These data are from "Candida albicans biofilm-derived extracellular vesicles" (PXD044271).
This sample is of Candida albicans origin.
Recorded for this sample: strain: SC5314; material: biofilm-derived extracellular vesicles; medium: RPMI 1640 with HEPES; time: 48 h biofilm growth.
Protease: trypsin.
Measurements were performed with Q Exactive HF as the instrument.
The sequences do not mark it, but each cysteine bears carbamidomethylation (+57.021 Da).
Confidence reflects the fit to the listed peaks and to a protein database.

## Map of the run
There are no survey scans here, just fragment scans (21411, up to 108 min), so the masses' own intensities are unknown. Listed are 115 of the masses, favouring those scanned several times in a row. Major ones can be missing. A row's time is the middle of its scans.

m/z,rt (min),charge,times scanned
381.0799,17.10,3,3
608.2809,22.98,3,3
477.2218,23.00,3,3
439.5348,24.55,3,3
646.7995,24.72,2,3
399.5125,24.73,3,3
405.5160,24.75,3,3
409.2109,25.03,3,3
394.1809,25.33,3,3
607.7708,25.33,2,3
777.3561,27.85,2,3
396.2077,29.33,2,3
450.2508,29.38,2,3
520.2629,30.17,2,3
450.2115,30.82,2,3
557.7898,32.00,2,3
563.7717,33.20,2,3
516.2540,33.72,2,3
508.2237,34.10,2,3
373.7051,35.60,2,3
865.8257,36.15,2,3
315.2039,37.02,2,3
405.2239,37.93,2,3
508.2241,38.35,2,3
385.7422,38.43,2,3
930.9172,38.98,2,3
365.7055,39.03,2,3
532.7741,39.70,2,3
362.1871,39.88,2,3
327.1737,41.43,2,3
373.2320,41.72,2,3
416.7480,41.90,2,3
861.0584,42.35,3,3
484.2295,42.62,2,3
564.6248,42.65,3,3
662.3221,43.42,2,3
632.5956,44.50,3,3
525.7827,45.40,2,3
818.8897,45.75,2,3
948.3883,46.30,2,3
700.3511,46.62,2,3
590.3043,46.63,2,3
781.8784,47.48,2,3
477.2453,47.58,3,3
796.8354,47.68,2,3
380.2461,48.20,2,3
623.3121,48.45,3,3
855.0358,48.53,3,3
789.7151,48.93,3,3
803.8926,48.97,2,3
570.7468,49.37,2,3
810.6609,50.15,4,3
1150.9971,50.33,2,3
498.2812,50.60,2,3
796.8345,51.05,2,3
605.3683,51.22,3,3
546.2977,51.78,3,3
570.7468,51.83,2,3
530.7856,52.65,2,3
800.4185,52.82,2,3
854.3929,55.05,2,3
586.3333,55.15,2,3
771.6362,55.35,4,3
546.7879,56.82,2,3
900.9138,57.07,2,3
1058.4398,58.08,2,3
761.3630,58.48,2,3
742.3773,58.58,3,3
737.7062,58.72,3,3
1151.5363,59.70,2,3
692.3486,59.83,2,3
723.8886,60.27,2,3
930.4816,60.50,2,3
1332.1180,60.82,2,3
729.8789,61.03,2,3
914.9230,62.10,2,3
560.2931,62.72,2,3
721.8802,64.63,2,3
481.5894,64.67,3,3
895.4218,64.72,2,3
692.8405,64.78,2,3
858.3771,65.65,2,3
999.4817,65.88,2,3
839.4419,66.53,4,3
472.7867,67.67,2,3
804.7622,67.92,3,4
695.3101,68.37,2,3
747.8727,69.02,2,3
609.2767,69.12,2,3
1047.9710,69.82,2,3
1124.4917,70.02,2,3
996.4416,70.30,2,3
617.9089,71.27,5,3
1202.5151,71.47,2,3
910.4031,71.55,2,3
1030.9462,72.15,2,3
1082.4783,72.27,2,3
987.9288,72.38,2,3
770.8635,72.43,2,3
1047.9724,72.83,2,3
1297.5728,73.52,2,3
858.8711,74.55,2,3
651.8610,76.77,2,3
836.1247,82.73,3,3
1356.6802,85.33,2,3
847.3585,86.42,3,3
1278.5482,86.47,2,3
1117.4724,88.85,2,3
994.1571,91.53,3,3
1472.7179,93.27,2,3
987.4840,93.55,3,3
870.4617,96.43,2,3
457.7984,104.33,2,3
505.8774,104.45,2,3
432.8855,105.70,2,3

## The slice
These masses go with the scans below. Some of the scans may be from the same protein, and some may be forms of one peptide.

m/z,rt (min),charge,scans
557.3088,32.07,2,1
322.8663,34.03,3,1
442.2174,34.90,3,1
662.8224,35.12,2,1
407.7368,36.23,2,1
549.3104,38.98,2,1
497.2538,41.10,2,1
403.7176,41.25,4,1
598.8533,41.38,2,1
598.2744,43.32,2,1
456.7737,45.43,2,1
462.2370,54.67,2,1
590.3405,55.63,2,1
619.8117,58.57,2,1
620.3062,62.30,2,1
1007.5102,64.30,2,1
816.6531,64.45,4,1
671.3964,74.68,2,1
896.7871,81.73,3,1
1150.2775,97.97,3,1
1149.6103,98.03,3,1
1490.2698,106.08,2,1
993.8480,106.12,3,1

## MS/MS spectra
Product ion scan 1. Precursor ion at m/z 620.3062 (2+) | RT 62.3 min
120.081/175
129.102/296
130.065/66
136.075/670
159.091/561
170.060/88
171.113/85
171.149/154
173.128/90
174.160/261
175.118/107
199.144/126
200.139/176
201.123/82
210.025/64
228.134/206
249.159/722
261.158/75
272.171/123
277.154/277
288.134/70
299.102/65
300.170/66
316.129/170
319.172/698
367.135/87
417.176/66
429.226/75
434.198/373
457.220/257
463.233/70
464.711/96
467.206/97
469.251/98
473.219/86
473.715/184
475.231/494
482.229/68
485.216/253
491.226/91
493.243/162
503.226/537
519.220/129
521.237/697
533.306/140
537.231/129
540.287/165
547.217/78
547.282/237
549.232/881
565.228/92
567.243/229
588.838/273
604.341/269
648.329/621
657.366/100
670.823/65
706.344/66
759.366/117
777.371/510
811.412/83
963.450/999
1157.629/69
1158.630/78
Assignments:
y1 175.118
y3 319.172
y4 434.198
y5 547.282
y6 648.329
y7 777.371
y8 963.450
y8²⁺ 482.229
b2 277.154
b3 463.233
y4-NH3 417.176
y7-H2O 759.366
y8-H2O²⁺ 473.219
y8-NH3²⁺ 473.715
a2 249.159
internal WE-CO 288.134
internal LW 300.170
internal WE 316.129
imm(Y) 136.075
imm(W) 159.091
Peptide candidates: {"YLWETLN(deam)SGR": 0.99}
Source protein: Citrate synthase (CIT1, A0A1D8PSH3)

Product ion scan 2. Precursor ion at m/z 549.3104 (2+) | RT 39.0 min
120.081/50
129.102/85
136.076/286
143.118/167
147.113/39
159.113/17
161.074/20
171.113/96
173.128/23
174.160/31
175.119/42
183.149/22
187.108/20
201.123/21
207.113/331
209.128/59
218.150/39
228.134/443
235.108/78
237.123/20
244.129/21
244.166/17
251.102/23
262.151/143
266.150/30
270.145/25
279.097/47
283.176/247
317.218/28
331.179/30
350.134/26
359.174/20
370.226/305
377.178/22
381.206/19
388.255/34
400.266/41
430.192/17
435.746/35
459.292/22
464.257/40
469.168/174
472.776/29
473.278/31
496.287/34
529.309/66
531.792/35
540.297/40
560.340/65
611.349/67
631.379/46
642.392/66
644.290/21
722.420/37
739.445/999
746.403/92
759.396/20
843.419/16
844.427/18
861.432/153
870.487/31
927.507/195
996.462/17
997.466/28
Assignments:
y1 147.113
y2 244.166
y3 400.266
y4 529.309
y5 642.392
y6 739.445
y6²⁺ 370.226
y7 870.487
y7²⁺ 435.746
y8 927.507
y8²⁺ 464.257
b2 171.113
b3 228.134
b4 359.174
y1-H2O 129.102
y6-NH3 722.420
a2 143.118
a4 331.179
internal PIER 496.287
Peptide candidates: {"GIGMPIERPK": 0.99}
Source protein: Citrate synthase (CIT1, A0A1D8PSH3)

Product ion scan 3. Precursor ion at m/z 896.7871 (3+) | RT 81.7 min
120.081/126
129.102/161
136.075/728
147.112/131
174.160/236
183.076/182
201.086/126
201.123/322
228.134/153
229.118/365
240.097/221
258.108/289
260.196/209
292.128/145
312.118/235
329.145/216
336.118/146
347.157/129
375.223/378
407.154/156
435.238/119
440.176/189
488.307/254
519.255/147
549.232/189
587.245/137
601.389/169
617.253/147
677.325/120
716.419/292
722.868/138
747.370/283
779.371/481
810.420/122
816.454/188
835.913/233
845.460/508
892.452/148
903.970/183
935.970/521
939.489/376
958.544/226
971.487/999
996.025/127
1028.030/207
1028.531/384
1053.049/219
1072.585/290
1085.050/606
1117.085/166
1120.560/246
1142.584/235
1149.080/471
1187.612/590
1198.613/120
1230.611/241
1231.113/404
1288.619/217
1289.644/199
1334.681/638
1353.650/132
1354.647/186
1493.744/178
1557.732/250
Assignments:
y3 435.238
y6 810.420
y11 1353.650
y11²⁺ 677.325
y13 1557.732
y13²⁺ 779.371
y14²⁺ 835.913
y15²⁺ 892.452
y16²⁺ 935.970
y17²⁺ 971.487
y18²⁺ 1028.030
y19²⁺ 1085.050
y20²⁺ 1120.560
y21²⁺ 1149.080
y22²⁺ 1230.611
b2 229.118
b7 747.370
y11-CH4SO 1289.644
y13-CH4SO 1493.744
y16-CH4SO²⁺ 903.970
y17-CH4SO²⁺ 939.489
y18-CH4SO²⁺ 996.025
y19-CH4SO²⁺ 1053.049
y21-CH4SO²⁺ 1117.085
y22-CH4SO²⁺ 1198.613
b6-NH3 617.253
a2 201.123
internal NL 228.134
internal YGA 292.128
internal DYG 336.118
internal DYGA 407.154
internal NKEF 519.255
imm(F) 120.081
imm(Y) 136.075
y18²⁺+i 1028.531
y22²⁺+i 1231.113
y11+i 1354.647
Peptide candidates: {"LDYGANLASLLGFGDNKEFVELM(ox)R": 0.99}
Source protein: Citrate synthase (CIT1, A0A1D8PSH3)

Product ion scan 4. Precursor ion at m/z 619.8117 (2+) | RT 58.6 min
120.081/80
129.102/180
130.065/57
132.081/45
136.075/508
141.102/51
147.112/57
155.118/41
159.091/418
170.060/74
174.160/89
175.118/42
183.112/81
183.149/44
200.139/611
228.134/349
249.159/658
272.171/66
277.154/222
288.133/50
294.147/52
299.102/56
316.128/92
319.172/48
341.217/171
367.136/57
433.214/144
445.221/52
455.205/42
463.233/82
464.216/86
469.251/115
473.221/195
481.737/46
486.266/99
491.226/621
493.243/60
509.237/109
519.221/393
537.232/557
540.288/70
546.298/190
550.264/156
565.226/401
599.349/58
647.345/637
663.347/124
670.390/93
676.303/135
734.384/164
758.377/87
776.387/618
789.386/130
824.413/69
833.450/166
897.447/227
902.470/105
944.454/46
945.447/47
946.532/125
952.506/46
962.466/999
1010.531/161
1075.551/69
Compared with scan 1, the neutral mass is about 0.99 Da lighter. Shared peaks include scan 1's b2, b3, y1 and y3. Shifted by that mass: that scan's y4 to 433.214, y5 to 546.298, y6 to 647.345, y7 to 776.387, y8 to 962.466.
Assignments:
y1 175.118
y3 319.172
y4 433.214
y5 546.298
y6 647.345
y7 776.387
y8 962.466
y8²⁺ 481.737
y9 1075.551
b2 277.154
b3 463.233
y7-H2O 758.377
y8-H2O 944.454
y8-NH3 945.447
y8-NH3²⁺ 473.221
b3-H2O 445.221
a2 249.159
internal LN-CO 200.139
internal LN 228.134
internal WE-CO 288.133
internal WE 316.128
imm(Y) 136.075
imm(W) 159.091
Peptide candidates: {"YLWETLNSGR": 0.99}
Source protein: Citrate synthase (CIT1, A0A1D8PSH3)

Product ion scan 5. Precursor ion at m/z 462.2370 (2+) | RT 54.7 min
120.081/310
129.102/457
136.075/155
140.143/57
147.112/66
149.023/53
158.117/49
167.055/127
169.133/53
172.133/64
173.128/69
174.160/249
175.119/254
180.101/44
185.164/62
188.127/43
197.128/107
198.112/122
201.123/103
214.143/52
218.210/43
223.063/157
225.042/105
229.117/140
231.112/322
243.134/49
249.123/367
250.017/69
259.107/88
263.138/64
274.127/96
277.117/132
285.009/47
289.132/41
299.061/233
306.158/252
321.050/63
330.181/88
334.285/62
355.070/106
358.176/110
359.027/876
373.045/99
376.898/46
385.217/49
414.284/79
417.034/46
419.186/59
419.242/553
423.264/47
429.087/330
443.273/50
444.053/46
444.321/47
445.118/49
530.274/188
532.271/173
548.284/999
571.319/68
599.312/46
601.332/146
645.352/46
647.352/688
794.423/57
Assignments:
y1 175.119
y2 306.158
y3 419.242
y4 548.284
y5 647.352
y6 794.423
b2 277.117
y2-NH3 289.132
y4-H2O 530.274
b2-H2O 259.107
b3-H2O 358.176
a2 249.123
internal VE-CO 201.123
internal VE 229.117
internal EL 243.134
imm(F) 120.081
Peptide candidates: {"EFVELMR": 0.99}
Source protein: Citrate synthase (CIT1, A0A1D8PSH3)

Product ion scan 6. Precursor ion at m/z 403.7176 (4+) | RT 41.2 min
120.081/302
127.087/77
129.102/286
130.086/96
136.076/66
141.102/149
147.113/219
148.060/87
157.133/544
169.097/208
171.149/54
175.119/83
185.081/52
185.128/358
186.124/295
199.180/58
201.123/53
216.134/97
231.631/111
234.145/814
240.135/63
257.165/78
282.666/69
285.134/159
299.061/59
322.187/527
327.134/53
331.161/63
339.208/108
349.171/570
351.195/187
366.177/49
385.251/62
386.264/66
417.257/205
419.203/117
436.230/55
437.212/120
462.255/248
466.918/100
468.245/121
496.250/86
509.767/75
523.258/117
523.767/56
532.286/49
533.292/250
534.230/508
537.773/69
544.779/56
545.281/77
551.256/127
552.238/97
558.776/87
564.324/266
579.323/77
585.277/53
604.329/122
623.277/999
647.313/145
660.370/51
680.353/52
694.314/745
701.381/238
Assignments:
y1 147.113
y2 234.145
y3 349.171
y4 462.255
y4²⁺ 231.631
y5 533.292
y6 604.329
y7 701.381
y7²⁺ 351.195
y13³⁺ 466.918
y1-H2O 129.102
y1-NH3 130.086
y2-H2O 216.134
y3-H2O 331.161
b6-NH3²⁺ 327.134
b9-NH3²⁺ 496.250
a2 186.124
internal PAA 240.135
internal PAAID 468.245
imm(F) 120.081
Peptide candidates: {"NVFHDGKLPAAIDSK": 0.99}
Source protein: Citrate synthase (CIT1, A0A1D8PSH3)
Probably co-isolated: RFDDLFNRK (3+), giving y3 417.257, b3 419.203, b4 534.230, y4 564.324, b5 647.313

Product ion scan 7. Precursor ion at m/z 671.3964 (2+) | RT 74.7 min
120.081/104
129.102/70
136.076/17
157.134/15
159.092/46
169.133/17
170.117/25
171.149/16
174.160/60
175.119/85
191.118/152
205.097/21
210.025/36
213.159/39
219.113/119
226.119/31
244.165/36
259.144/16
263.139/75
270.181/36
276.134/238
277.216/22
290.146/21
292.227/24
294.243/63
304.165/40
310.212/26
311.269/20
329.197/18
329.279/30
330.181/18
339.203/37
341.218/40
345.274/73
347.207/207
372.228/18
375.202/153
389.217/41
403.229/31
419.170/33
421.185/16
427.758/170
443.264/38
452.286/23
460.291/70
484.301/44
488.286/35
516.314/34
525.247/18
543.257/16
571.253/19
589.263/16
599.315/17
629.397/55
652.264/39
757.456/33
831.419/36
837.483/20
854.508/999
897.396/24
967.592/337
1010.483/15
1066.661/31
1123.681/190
Assignments:
y1 175.119
y2 290.146
y3 403.229
y4 516.314
y5 629.397
y6 757.456
y7 854.508
y7²⁺ 427.758
y8 967.592
y8²⁺ 484.301
y9 1066.661
y10 1123.681
b2 219.113
b3 276.134
b4 375.202
b5 488.286
y7-NH3 837.483
a2 191.118
a4 347.207
a5 460.291
internal FG 205.097
internal VL 213.159
internal PQ 226.119
internal GVL 270.181
internal FGV 304.165
internal VLP 310.212
internal LPQ 339.203
internal LPQL 452.286
imm(F) 120.081
Peptide candidates: {"AFGVLPQLILDR": 0.99}
Source protein: Citrate synthase (CIT1, A0A1D8PSH3)

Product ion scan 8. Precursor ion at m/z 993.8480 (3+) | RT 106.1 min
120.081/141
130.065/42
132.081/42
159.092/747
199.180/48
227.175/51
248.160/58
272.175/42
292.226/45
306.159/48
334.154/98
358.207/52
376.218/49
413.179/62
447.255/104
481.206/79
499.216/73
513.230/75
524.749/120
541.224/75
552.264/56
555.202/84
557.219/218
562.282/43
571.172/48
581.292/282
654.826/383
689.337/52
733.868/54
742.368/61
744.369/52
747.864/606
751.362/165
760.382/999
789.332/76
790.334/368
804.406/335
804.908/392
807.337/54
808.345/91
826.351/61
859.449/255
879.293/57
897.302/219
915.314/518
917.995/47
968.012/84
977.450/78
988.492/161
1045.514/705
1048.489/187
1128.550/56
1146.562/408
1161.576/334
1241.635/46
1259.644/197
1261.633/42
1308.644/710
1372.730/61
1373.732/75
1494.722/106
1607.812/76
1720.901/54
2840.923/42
Assignments:
y2 248.160
y3 376.218
y4 447.255
y5 562.282
y7 760.382
y8 859.449
y9 988.492
y10 1045.514
y11 1146.562
y12 1259.644
y13 1372.730
b6 541.224
b8 751.362
b10 977.450
b11 1048.489
b12 1161.576
b13 1308.644
b14 1494.722
b15 1607.812
b16 1720.901
y3-H2O 358.207
y7-H2O 742.368
y11-H2O 1128.550
y12-H2O 1241.635
a6 513.230
internal LL-CO 199.180
internal LL 227.175
internal FW-CO 306.159
internal FW 334.154
internal PEALFW 744.369
imm(F) 120.081
imm(W) 159.092
y13+i 1373.732
Peptide candidates: {"APGGEEPLPEALFWLLLTGEVPTDAQTK": 0.98}
Source protein: Citrate synthase (CIT1, A0A1D8PSH3)

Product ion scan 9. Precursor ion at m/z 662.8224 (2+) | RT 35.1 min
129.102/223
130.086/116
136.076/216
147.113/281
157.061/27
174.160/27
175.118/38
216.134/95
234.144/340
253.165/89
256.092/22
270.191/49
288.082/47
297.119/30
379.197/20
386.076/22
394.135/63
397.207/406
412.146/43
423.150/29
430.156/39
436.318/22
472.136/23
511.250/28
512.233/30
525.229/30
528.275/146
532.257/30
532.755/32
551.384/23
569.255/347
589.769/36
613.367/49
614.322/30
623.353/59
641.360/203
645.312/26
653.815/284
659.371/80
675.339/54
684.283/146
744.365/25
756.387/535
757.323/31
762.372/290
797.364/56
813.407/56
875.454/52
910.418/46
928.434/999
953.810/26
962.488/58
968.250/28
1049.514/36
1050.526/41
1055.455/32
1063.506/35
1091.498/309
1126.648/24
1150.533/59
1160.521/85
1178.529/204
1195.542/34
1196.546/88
Assignments:
y1 147.113
y2 234.144
y3 397.207
y4 512.233
y5 569.255
y6 684.283
y7 797.364
y9 1055.455
b2 270.191
b4 528.275
b5 641.360
b6 756.387
b7 813.407
b8 928.434
b9 1091.498
b10 1178.529
b10²⁺ 589.769
y1-H2O 129.102
y1-NH3 130.086
y2-H2O 216.134
y3-H2O 379.197
b2-NH3 253.165
b4-NH3 511.250
b5-H2O 623.353
b8-H2O 910.418
b10-H2O 1160.521
a5 613.367
a9 1063.506
a10 1150.533
precursor-H2O²⁺ 653.815
internal N(deam)GD 288.082
internal GDYS 423.150
imm(Y) 136.076
Peptide candidates: {"LREELN(deam)GDYSK": 0.99}
Source protein: Citrate synthase (CIT1, A0A1D8PSH3)

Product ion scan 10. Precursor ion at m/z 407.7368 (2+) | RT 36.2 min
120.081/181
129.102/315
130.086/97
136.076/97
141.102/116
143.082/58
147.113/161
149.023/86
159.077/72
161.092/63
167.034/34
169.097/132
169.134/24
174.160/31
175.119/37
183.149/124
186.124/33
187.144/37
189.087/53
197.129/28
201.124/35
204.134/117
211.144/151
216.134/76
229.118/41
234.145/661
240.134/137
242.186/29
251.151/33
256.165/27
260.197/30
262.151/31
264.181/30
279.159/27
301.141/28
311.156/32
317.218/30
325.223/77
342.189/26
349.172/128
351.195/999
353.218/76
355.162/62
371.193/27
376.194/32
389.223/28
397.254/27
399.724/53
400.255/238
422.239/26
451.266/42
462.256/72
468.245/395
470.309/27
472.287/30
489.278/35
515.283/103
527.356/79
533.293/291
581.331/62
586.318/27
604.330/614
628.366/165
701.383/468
Compared with scan 6, this peptide measures about 797.38 Da lighter. The peaks in common include scan 6's y1, y2, y3, y4, y5, y6, y7 and y7²⁺.
Assignments:
y1 147.113
y2 234.145
y3 349.172
y4 462.256
y5 533.293
y6 604.330
y7 701.383
y7²⁺ 351.195
b2 211.144
b4 353.218
b6 581.331
y1-H2O 129.102
y1-NH3 130.086
y2-H2O 216.134
y5-H2O 515.283
y6-H2O 586.318
y7-H2O²⁺ 342.189
a2 183.149
a4 325.223
internal PA-CO 141.102
internal AA 143.082
internal PA 169.097
internal ID-CO 201.124
internal ID 229.118
internal PAA 240.134
internal AAI 256.165
internal AAID 371.193
internal PAAID 468.245
Peptide candidates: {"LPAAIDSK": 0.99}
Source protein: Citrate synthase (CIT1, A0A1D8PSH3)

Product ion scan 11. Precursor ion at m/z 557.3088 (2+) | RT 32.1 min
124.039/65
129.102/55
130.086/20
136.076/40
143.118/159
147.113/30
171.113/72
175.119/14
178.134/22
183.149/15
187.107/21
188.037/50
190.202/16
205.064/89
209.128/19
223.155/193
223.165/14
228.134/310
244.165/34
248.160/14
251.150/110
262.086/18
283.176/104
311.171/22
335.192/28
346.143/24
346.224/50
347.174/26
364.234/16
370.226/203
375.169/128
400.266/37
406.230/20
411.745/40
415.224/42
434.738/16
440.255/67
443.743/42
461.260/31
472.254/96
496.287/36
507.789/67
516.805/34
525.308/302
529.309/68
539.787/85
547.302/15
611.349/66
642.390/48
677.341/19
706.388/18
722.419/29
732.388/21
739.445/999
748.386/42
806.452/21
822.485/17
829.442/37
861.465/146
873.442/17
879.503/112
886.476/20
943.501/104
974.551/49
Relative to scan 2, the neutral mass is about 16.00 Da heavier. Recurring here: that scan's b3, y1, y2, y3, y4, y5, y6 and y6²⁺. Shifted by that mass, divided by the ion's charge: that scan's b4 to 375.169, y7 to 886.476, y7²⁺ to 443.743, y8 to 943.501, y8²⁺ to 472.254.
Assignments:
y1 147.113
y2 244.165
y3 400.266
y4 529.309
y5 642.390
y6 739.445
y6²⁺ 370.226
y7 886.476
y7²⁺ 443.743
y8 943.501
y8²⁺ 472.254
b2 171.113
b3 228.134
b4 375.169
y1-H2O 129.102
y1-NH3 130.086
y6-NH3 722.419
y7-CH4SO 822.485
y7-CH4SO²⁺ 411.745
y7-H2O²⁺ 434.738
y8-CH4SO 879.503
y8-CH4SO²⁺ 440.255
b4-CH4SO 311.171
b8-CH4SO 806.452
a2 143.118
a4 347.174
precursor-CH4SO²⁺ 525.308
internal GM(ox) 205.064
internal PIER 496.287
Peptide candidates: {"GIGM(ox)PIERPK": 0.99}
Source protein: Citrate synthase (CIT1, A0A1D8PSH3)

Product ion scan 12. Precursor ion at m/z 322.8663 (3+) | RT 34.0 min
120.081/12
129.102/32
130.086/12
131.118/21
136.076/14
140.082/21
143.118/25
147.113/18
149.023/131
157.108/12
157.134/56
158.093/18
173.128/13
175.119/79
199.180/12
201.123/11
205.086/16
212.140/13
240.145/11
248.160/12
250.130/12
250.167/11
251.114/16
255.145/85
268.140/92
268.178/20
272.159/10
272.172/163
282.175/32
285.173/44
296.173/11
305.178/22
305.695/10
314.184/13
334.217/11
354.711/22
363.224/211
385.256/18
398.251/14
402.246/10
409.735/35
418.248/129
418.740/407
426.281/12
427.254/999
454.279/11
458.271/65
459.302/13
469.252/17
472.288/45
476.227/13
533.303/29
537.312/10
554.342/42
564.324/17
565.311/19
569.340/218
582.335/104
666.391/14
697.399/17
Assignments:
y1 175.119
y2 272.172
y3 385.256
y4 472.288
y5 569.340
y5²⁺ 285.173
y6²⁺ 363.224
y7²⁺ 427.254
b3 398.251
b5 582.335
y1-H2O 157.108
y1-NH3 158.093
y2-NH3 255.145
y4-H2O 454.279
y6-NH3²⁺ 354.711
y7-H2O²⁺ 418.248
y7-NH3²⁺ 418.740
b5-H2O 564.324
b5-NH3 565.311
a5 554.342
internal SL-CO 173.128
internal SL 201.123
internal QRPS 469.252
Peptide candidates: {"LQRPSLPR": 0.99}
Source protein: Large ribosomal subunit protein uL29 (RPL35, A0A1D8PK30)

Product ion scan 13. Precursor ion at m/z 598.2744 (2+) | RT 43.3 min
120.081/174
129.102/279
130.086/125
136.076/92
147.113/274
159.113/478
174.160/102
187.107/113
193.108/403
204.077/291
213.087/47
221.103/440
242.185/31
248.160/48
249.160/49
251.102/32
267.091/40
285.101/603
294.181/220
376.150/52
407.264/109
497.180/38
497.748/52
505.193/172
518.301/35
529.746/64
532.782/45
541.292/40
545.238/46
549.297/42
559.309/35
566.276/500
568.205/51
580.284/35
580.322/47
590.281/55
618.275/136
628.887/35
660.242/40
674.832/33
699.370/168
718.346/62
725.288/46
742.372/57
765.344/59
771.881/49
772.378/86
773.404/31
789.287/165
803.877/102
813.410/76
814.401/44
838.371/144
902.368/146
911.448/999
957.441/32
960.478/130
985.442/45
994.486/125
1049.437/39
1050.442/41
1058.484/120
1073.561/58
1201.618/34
Assignments:
y1 147.113
y2 294.181
y3 407.264
y5 699.370
y6 814.401
y7 911.448
y8 1058.484
y8²⁺ 529.746
b2 285.101
b4 497.180
b5 660.242
b6 789.287
b7 902.368
b8 1049.437
y1-H2O 129.102
y1-NH3 130.086
y4-H2O 518.301
y8-CH4SO 994.486
y8-CH4SO²⁺ 497.748
b2-CH4SO 221.103
b2-H2O 267.091
b6-CH4SO 725.288
b7-CH4SO 838.371
b8-CH4SO 985.442
precursor-CH4SO²⁺ 566.276
internal PD 213.087
internal PDY 376.150
internal PDYE 505.193
internal PDYEL 618.275
internal PDYELF 765.344
imm(F) 120.081
imm(Y) 136.076
b8+i 1050.442
Peptide candidates: {"HM(ox)PDYELFK": 0.99}
Source protein: Citrate synthase (CIT1, A0A1D8PSH3)
Probably co-isolated: SVGNSM(ox)QIFAHDELTK (3+), giving b2 187.107, y2 248.160, y6 742.372, y7 813.410, y8 960.478, y9 1073.561, y10 1201.618

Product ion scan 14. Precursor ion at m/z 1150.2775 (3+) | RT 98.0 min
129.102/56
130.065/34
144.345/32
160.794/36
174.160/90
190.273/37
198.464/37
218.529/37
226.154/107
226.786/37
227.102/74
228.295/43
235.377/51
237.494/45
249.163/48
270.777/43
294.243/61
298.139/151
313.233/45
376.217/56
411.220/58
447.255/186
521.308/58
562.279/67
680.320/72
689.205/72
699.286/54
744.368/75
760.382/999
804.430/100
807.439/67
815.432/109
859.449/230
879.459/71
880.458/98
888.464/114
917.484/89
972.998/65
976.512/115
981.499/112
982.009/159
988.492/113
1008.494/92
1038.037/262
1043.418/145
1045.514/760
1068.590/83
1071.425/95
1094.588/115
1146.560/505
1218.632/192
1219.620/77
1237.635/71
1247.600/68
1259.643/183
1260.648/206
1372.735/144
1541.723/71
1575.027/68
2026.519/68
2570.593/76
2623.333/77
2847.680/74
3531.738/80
Assignments:
y3 376.217
y4 447.255
y5 562.279
y7 760.382
y8 859.449
y9 988.492
y10 1045.514
y11 1146.560
y12 1259.643
y13 1372.735
b9 879.459
b10 1008.494
b12 1218.632
b17²⁺ 888.464
b18²⁺ 981.499
b19²⁺ 1038.037
b20²⁺ 1094.588
y1-H2O 129.102
b5-H2O 521.308
internal PK 226.154
internal EP 227.102
internal PEA 298.139
internal LPEA 411.220
internal PEALFW 744.368
b9+i 880.458
b18²⁺+i 982.009
y12+i 1260.648
Peptide candidates: {"ELPKAPGGEEPLPEALFWLLLTGEVPTDAQTK via the M+2 peak": 0.90}
Source protein: Citrate synthase (CIT1, A0A1D8PSH3)

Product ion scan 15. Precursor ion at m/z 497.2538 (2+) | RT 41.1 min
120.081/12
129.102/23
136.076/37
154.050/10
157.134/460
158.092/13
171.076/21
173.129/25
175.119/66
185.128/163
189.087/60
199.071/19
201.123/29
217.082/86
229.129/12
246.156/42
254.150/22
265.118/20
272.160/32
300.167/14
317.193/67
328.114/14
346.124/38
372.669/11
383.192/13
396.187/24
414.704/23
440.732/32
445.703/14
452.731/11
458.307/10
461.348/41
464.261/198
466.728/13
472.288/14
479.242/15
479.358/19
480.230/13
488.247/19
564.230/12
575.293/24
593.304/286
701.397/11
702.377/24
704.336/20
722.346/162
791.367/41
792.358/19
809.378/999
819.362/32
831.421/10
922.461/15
Assignments:
y1 175.119
y2 246.156
y3 317.193
y4 464.261
y5 593.304
y6 722.346
y7 809.378
y8 922.461
b2 185.128
b3 272.160
y1-NH3 158.092
y2-NH3 229.129
y3-NH3 300.167
y5-H2O 575.293
y6-H2O 704.336
y7-H2O 791.367
y7-NH3 792.358
y7-H2O²⁺ 396.187
y8-H2O²⁺ 452.731
b3-H2O 254.150
b4-H2O 383.192
a2 157.134
precursor-H2O²⁺ 488.247
internal LS-CO 173.129
internal SE-CO 189.087
internal SE-H2O 199.071
internal LS 201.123
internal SE 217.082
internal SEE-H2O 328.114
internal SEE 346.124
imm(F) 120.081
Peptide candidates: {"ALSEEFAAR": 0.99}
Source protein: Citrate synthase (CIT1, A0A1D8PSH3)

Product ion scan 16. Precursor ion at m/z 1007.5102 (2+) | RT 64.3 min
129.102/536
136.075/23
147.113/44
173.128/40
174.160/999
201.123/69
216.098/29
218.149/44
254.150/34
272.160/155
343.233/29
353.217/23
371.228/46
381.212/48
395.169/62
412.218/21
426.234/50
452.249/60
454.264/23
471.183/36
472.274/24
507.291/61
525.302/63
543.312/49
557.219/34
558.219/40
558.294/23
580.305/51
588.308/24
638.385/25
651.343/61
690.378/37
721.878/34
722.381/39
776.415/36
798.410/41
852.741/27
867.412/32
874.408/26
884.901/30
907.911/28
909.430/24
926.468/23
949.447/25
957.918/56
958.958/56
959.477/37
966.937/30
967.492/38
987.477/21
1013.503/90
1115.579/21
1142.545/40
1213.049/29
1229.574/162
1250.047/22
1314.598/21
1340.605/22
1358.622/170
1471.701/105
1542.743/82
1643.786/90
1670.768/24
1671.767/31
Assignments:
y1 147.113
y2 218.149
y3 381.212
y4 452.249
y5 580.305
y6 651.343
y7 798.410
y8 926.468
y9 1013.503
y10 1142.545
y11 1229.574
y12 1358.622
y13 1471.701
y14 1542.743
y15 1643.786
b2 201.123
b3 272.160
b4 371.228
b5 472.274
b6 543.312
y1-H2O 129.102
y12-H2O 1340.605
b3-H2O 254.150
b4-H2O 353.217
b5-H2O 454.264
b6-H2O 525.302
b7-H2O 638.385
a2 173.128
a4 343.233
imm(Y) 136.075
Peptide candidates: {"SIAVTALESESQFAQAYAK": 0.99}
Source protein: Citrate synthase (CIT1, A0A1D8PSH3)

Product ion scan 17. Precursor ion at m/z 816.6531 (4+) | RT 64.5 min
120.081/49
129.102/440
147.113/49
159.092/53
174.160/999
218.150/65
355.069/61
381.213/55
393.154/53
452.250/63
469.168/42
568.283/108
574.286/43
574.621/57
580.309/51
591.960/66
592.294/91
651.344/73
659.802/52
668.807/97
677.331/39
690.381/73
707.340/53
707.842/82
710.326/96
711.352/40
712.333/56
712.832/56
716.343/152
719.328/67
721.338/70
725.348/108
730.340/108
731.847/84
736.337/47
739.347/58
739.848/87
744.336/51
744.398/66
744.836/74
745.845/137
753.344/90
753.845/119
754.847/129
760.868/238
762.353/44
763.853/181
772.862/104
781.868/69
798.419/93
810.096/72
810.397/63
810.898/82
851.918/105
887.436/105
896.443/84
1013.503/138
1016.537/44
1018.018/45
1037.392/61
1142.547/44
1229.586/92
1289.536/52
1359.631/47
Assignments:
y1 147.113
y2 218.150
y3 381.213
y4 452.250
y5 580.309
y6 651.344
y7 798.419
y9 1013.503
y10 1142.547
y11 1229.586
b12²⁺ 668.807
b13²⁺ 725.348
b14²⁺ 760.868
b15²⁺ 810.397
b16³⁺ 574.286
b17²⁺ 896.443
y1-H2O 129.102
b12-H2O²⁺ 659.802
b13-H2O²⁺ 716.343
b16-H2O²⁺ 851.918
b17-H2O²⁺ 887.436
imm(F) 120.081
b16³⁺+i 574.621
b15²⁺+i 810.898
Peptide candidates: {"SPSHLHPM(ox)AQFSIAVTALESESQFAQAYAK via the M+1 peak": 0.95}
Source protein: Citrate synthase (CIT1, A0A1D8PSH3)

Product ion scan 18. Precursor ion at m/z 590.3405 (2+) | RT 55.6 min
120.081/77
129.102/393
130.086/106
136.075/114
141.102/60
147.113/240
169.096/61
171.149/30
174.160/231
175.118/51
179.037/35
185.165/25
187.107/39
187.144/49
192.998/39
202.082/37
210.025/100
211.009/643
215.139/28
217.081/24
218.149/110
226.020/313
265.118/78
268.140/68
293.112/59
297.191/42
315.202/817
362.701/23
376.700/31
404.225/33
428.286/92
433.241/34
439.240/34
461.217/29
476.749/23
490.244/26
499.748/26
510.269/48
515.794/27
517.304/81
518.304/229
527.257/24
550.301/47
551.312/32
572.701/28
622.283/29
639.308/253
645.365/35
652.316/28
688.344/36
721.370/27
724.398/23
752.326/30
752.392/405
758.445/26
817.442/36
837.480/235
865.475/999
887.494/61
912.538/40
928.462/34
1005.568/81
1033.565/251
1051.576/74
Assignments:
y1 147.113
y2 218.149
y3 315.202
y4 428.286
y8 912.538
b2 268.140
b4 510.269
b5 639.308
b6 752.392
b6²⁺ 376.700
b7 865.475
b7²⁺ 433.241
b9 1033.565
y1-H2O 129.102
y1-NH3 130.086
y3-H2O 297.191
b5-NH3 622.283
a6 724.398
a7 837.480
a9 1005.568
internal PA-CO 141.102
internal PA 169.096
Peptide candidates: {"(pyro)-QRLEEILPAK": 0.99}
Source protein: Citrate synthase (CIT1, A0A1D8PSH3)

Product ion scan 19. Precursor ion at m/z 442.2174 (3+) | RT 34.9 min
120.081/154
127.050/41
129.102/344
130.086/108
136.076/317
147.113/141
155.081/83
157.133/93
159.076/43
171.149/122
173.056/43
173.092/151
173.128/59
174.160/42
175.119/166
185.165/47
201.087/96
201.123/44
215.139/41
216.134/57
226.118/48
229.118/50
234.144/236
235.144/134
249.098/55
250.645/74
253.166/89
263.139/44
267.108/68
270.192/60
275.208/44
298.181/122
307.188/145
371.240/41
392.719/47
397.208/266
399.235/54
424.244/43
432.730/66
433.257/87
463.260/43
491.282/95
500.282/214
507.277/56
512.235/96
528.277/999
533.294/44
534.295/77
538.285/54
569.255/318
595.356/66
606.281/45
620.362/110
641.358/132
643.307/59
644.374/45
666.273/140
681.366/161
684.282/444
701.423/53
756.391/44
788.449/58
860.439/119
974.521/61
The same neutral mass as scan 9, in a different charge state and at about the same time. Shared peaks include scan 9's b5, b6, y1, y2, y3, y4, y5 and y6.
Assignments:
y1 147.113
y2 234.144
y3 397.208
y4 512.235
y5 569.255
y6 684.282
y10²⁺ 606.281
b2 270.192
b3 399.235
b4 528.277
b5 641.358
b6 756.391
y1-H2O 129.102
y1-NH3 130.086
y2-H2O 216.134
y6-H2O 666.273
b2-NH3 253.166
a3 371.240
a4 500.282
internal N(deam)G 173.056
internal LN(deam)-CO 201.123
internal LN(deam) 229.118
imm(Y) 136.076
Peptide candidates: {"LREELN(deam)GDYSK": 0.99}
Source protein: Citrate synthase (CIT1, A0A1D8PSH3)

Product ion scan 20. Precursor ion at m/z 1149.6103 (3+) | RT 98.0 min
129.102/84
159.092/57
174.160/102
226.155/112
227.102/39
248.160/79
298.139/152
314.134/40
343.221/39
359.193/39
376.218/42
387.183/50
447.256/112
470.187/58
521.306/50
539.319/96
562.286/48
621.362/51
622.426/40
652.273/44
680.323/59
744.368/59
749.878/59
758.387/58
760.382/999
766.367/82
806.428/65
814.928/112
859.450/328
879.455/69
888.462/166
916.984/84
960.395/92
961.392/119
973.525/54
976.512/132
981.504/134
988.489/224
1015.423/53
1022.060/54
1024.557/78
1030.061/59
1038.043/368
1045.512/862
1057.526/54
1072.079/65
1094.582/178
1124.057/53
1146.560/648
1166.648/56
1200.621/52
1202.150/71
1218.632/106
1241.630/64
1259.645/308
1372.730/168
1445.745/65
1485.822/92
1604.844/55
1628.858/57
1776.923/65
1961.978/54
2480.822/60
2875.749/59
Relative to scan 8, this peptide measures about 467.29 Da heavier. Recurring here: that scan's y5, y7, y8, y9, y10, y11, y12 and y13. Shifted by that mass: that scan's b8 to 1218.632 (b12 here), b12 to 1628.858 (b16 here).
Assignments:
y2 248.160
y3 376.218
y4 447.256
y5 562.286
y7 760.382
y8 859.450
y9 988.489
y10 1045.512
y11 1146.560
y12 1259.645
y13 1372.730
y14 1485.822
b5 539.319
b9 879.455
b12 1218.632
b15²⁺ 758.387
b16 1628.858
b16²⁺ 814.928
b17²⁺ 888.462
b18²⁺ 981.504
b19²⁺ 1038.043
b20²⁺ 1094.582
y1-H2O 129.102
y3-NH3 359.193
y12-H2O 1241.630
y27-H2O²⁺ 1445.745
b5-H2O 521.306
b12-H2O 1200.621
b15-NH3²⁺ 749.878
internal PK 226.155
internal EP 227.102
internal PEA 298.139
internal PTD 314.134
internal PGGEE 470.187
internal PLPEAL 621.362
internal PEALFW 744.368
imm(W) 159.092
Peptide candidates: {"ELPKAPGGEEPLPEALFWLLLTGEVPTDAQTK": 0.99}
Source protein: Citrate synthase (CIT1, A0A1D8PSH3)

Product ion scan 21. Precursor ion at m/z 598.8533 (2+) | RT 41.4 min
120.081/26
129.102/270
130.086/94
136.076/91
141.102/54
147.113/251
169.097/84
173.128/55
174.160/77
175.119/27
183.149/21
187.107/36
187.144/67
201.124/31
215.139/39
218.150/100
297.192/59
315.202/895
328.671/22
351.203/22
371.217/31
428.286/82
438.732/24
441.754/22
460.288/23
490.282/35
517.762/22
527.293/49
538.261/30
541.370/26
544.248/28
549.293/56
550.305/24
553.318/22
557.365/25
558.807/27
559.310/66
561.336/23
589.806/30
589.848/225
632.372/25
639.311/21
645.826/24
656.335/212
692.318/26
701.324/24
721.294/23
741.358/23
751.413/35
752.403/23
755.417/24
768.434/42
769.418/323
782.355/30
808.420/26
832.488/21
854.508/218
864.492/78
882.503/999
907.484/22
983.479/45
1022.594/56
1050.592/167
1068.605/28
Against scan 18, this peptide measures about 17.03 Da heavier. Shared peaks include scan 18's y1, y2, y3 and y4. Moved by the same mass, divided by the ion's charge: that scan's b4 to 527.293, b5 to 656.335, b6 to 769.418, b7 to 882.503, b7²⁺ to 441.754.
Assignments:
y1 147.113
y2 218.150
y3 315.202
y4 428.286
y5 541.370
b4 527.293
b5 656.335
b5²⁺ 328.671
b6 769.418
b7 882.503
b7²⁺ 441.754
b8²⁺ 490.282
b9 1050.592
y1-H2O 129.102
y1-NH3 130.086
y2-NH3 201.124
y3-H2O 297.192
b5-NH3 639.311
b6-H2O 751.413
b7-H2O 864.492
a7 854.508
a9 1022.594
precursor-H2O²⁺ 589.848
internal PA-CO 141.102
internal PA 169.097
Peptide candidates: {"QRLEEILPAK": 0.99}
Source protein: Citrate synthase (CIT1, A0A1D8PSH3)

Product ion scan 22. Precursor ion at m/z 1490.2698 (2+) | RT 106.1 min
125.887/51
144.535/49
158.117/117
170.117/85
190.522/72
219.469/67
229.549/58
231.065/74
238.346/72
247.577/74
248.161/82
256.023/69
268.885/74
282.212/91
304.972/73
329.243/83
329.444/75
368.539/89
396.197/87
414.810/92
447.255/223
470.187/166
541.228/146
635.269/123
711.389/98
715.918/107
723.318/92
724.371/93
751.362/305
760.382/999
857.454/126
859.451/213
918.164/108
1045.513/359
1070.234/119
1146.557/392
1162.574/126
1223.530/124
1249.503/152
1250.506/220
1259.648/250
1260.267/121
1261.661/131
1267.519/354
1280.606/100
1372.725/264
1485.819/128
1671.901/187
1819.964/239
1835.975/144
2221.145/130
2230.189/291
The same neutral mass as scan 8, at another charge and at about the same time. Shared peaks include scan 8's y2, y4, y7, y8, y10, y11, y12 and y13.
Assignments:
y2 248.161
y4 447.255
y7 760.382
y8 859.451
y10 1045.513
y11 1146.557
y12 1259.648
y13 1372.725
y14 1485.819
y15 1671.901
b6 541.228
b8 751.362
internal PGGEE 470.187
Peptide candidates: {"APGGEEPLPEALFWLLLTGEVPTDAQTK": 0.90}
Source protein: Citrate synthase (CIT1, A0A1D8PSH3)

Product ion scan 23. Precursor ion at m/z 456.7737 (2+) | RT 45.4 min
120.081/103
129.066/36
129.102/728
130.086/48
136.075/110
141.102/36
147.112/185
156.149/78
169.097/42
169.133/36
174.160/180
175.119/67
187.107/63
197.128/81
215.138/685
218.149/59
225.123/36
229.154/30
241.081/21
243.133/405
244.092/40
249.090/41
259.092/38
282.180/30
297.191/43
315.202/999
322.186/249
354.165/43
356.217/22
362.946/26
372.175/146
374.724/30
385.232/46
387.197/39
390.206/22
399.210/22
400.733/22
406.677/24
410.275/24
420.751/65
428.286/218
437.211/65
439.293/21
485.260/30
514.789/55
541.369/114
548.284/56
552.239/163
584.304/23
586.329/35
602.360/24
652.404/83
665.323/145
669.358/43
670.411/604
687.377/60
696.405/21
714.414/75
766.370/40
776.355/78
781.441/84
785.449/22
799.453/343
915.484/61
Relative to scan 21, the neutral mass is about 284.16 Da lighter. Recurring here: scan 21's y1, y2, y3, y4 and y5. Shifted by that mass: that scan's b4 to 243.133 (b2 here), b5 to 372.175 (b3 here), b6 to 485.260 (b4 here).
Assignments:
y1 147.112
y2 218.149
y3 315.202
y4 428.286
y5 541.369
y6 670.411
y7 799.453
b2 243.133
b3 372.175
b4 485.260
y1-H2O 129.102
y1-NH3 130.086
y3-H2O 297.191
y4-H2O 410.275
y6-H2O 652.404
y7-H2O 781.441
b2-H2O 225.123
b3-H2O 354.165
a2 215.138
internal PA-CO 141.102
internal PA 169.097
internal EE-H2O 241.081
internal EE 259.092
internal LPA 282.180
internal EIL 356.217
Peptide candidates: {"LEEILPAK": 0.99}
Source protein: Citrate synthase (CIT1, A0A1D8PSH3)

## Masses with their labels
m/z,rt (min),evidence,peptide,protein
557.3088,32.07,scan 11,GIGM(ox)PIERPK,CIT1
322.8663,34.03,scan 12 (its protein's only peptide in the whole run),LQRPSLPR,RPL35 (rests on one peptide)
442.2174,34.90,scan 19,LREELN(deam)GDYSK,CIT1
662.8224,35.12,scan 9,LREELN(deam)GDYSK,CIT1
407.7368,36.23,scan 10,LPAAIDSK,CIT1
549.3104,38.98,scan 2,GIGMPIERPK,CIT1
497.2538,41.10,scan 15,ALSEEFAAR,CIT1
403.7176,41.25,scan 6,NVFHDGKLPAAIDSK,CIT1
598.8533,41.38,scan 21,QRLEEILPAK,CIT1
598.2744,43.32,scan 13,HM(ox)PDYELFK,CIT1
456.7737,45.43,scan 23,LEEILPAK,CIT1
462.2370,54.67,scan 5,EFVELMR,CIT1
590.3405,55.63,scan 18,(pyro)-QRLEEILPAK,CIT1
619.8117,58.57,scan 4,YLWETLNSGR,CIT1
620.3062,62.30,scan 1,YLWETLN(deam)SGR,CIT1
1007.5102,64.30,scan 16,SIAVTALESESQFAQAYAK,CIT1
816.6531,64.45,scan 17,SPSHLHPM(ox)AQFSIAVTALESESQFAQAYAK via the M+1 peak,CIT1
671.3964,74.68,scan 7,AFGVLPQLILDR,CIT1
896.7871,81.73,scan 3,LDYGANLASLLGFGDNKEFVELM(ox)R,CIT1
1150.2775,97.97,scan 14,ELPKAPGGEEPLPEALFWLLLTGEVPTDAQTK via the M+2 peak,CIT1
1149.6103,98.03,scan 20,ELPKAPGGEEPLPEALFWLLLTGEVPTDAQTK,CIT1
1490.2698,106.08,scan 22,APGGEEPLPEALFWLLLTGEVPTDAQTK,CIT1
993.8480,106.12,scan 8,APGGEEPLPEALFWLLLTGEVPTDAQTK,CIT1

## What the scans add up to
- Scans 1, 2, 3, 4, 5, 6, 7, 8, 9, 10, 11, 13, 14, 15, 16, 17, 18, 19, 20, 21, 22 and 23: 16 peptides of Citrate synthase (CIT1, A0A1D8PSH3). These scans cover residues 34-43, 103-143, 157-186, 218-256, 315-325, 331-340, 367-375 and 429-450 of its 467 residues.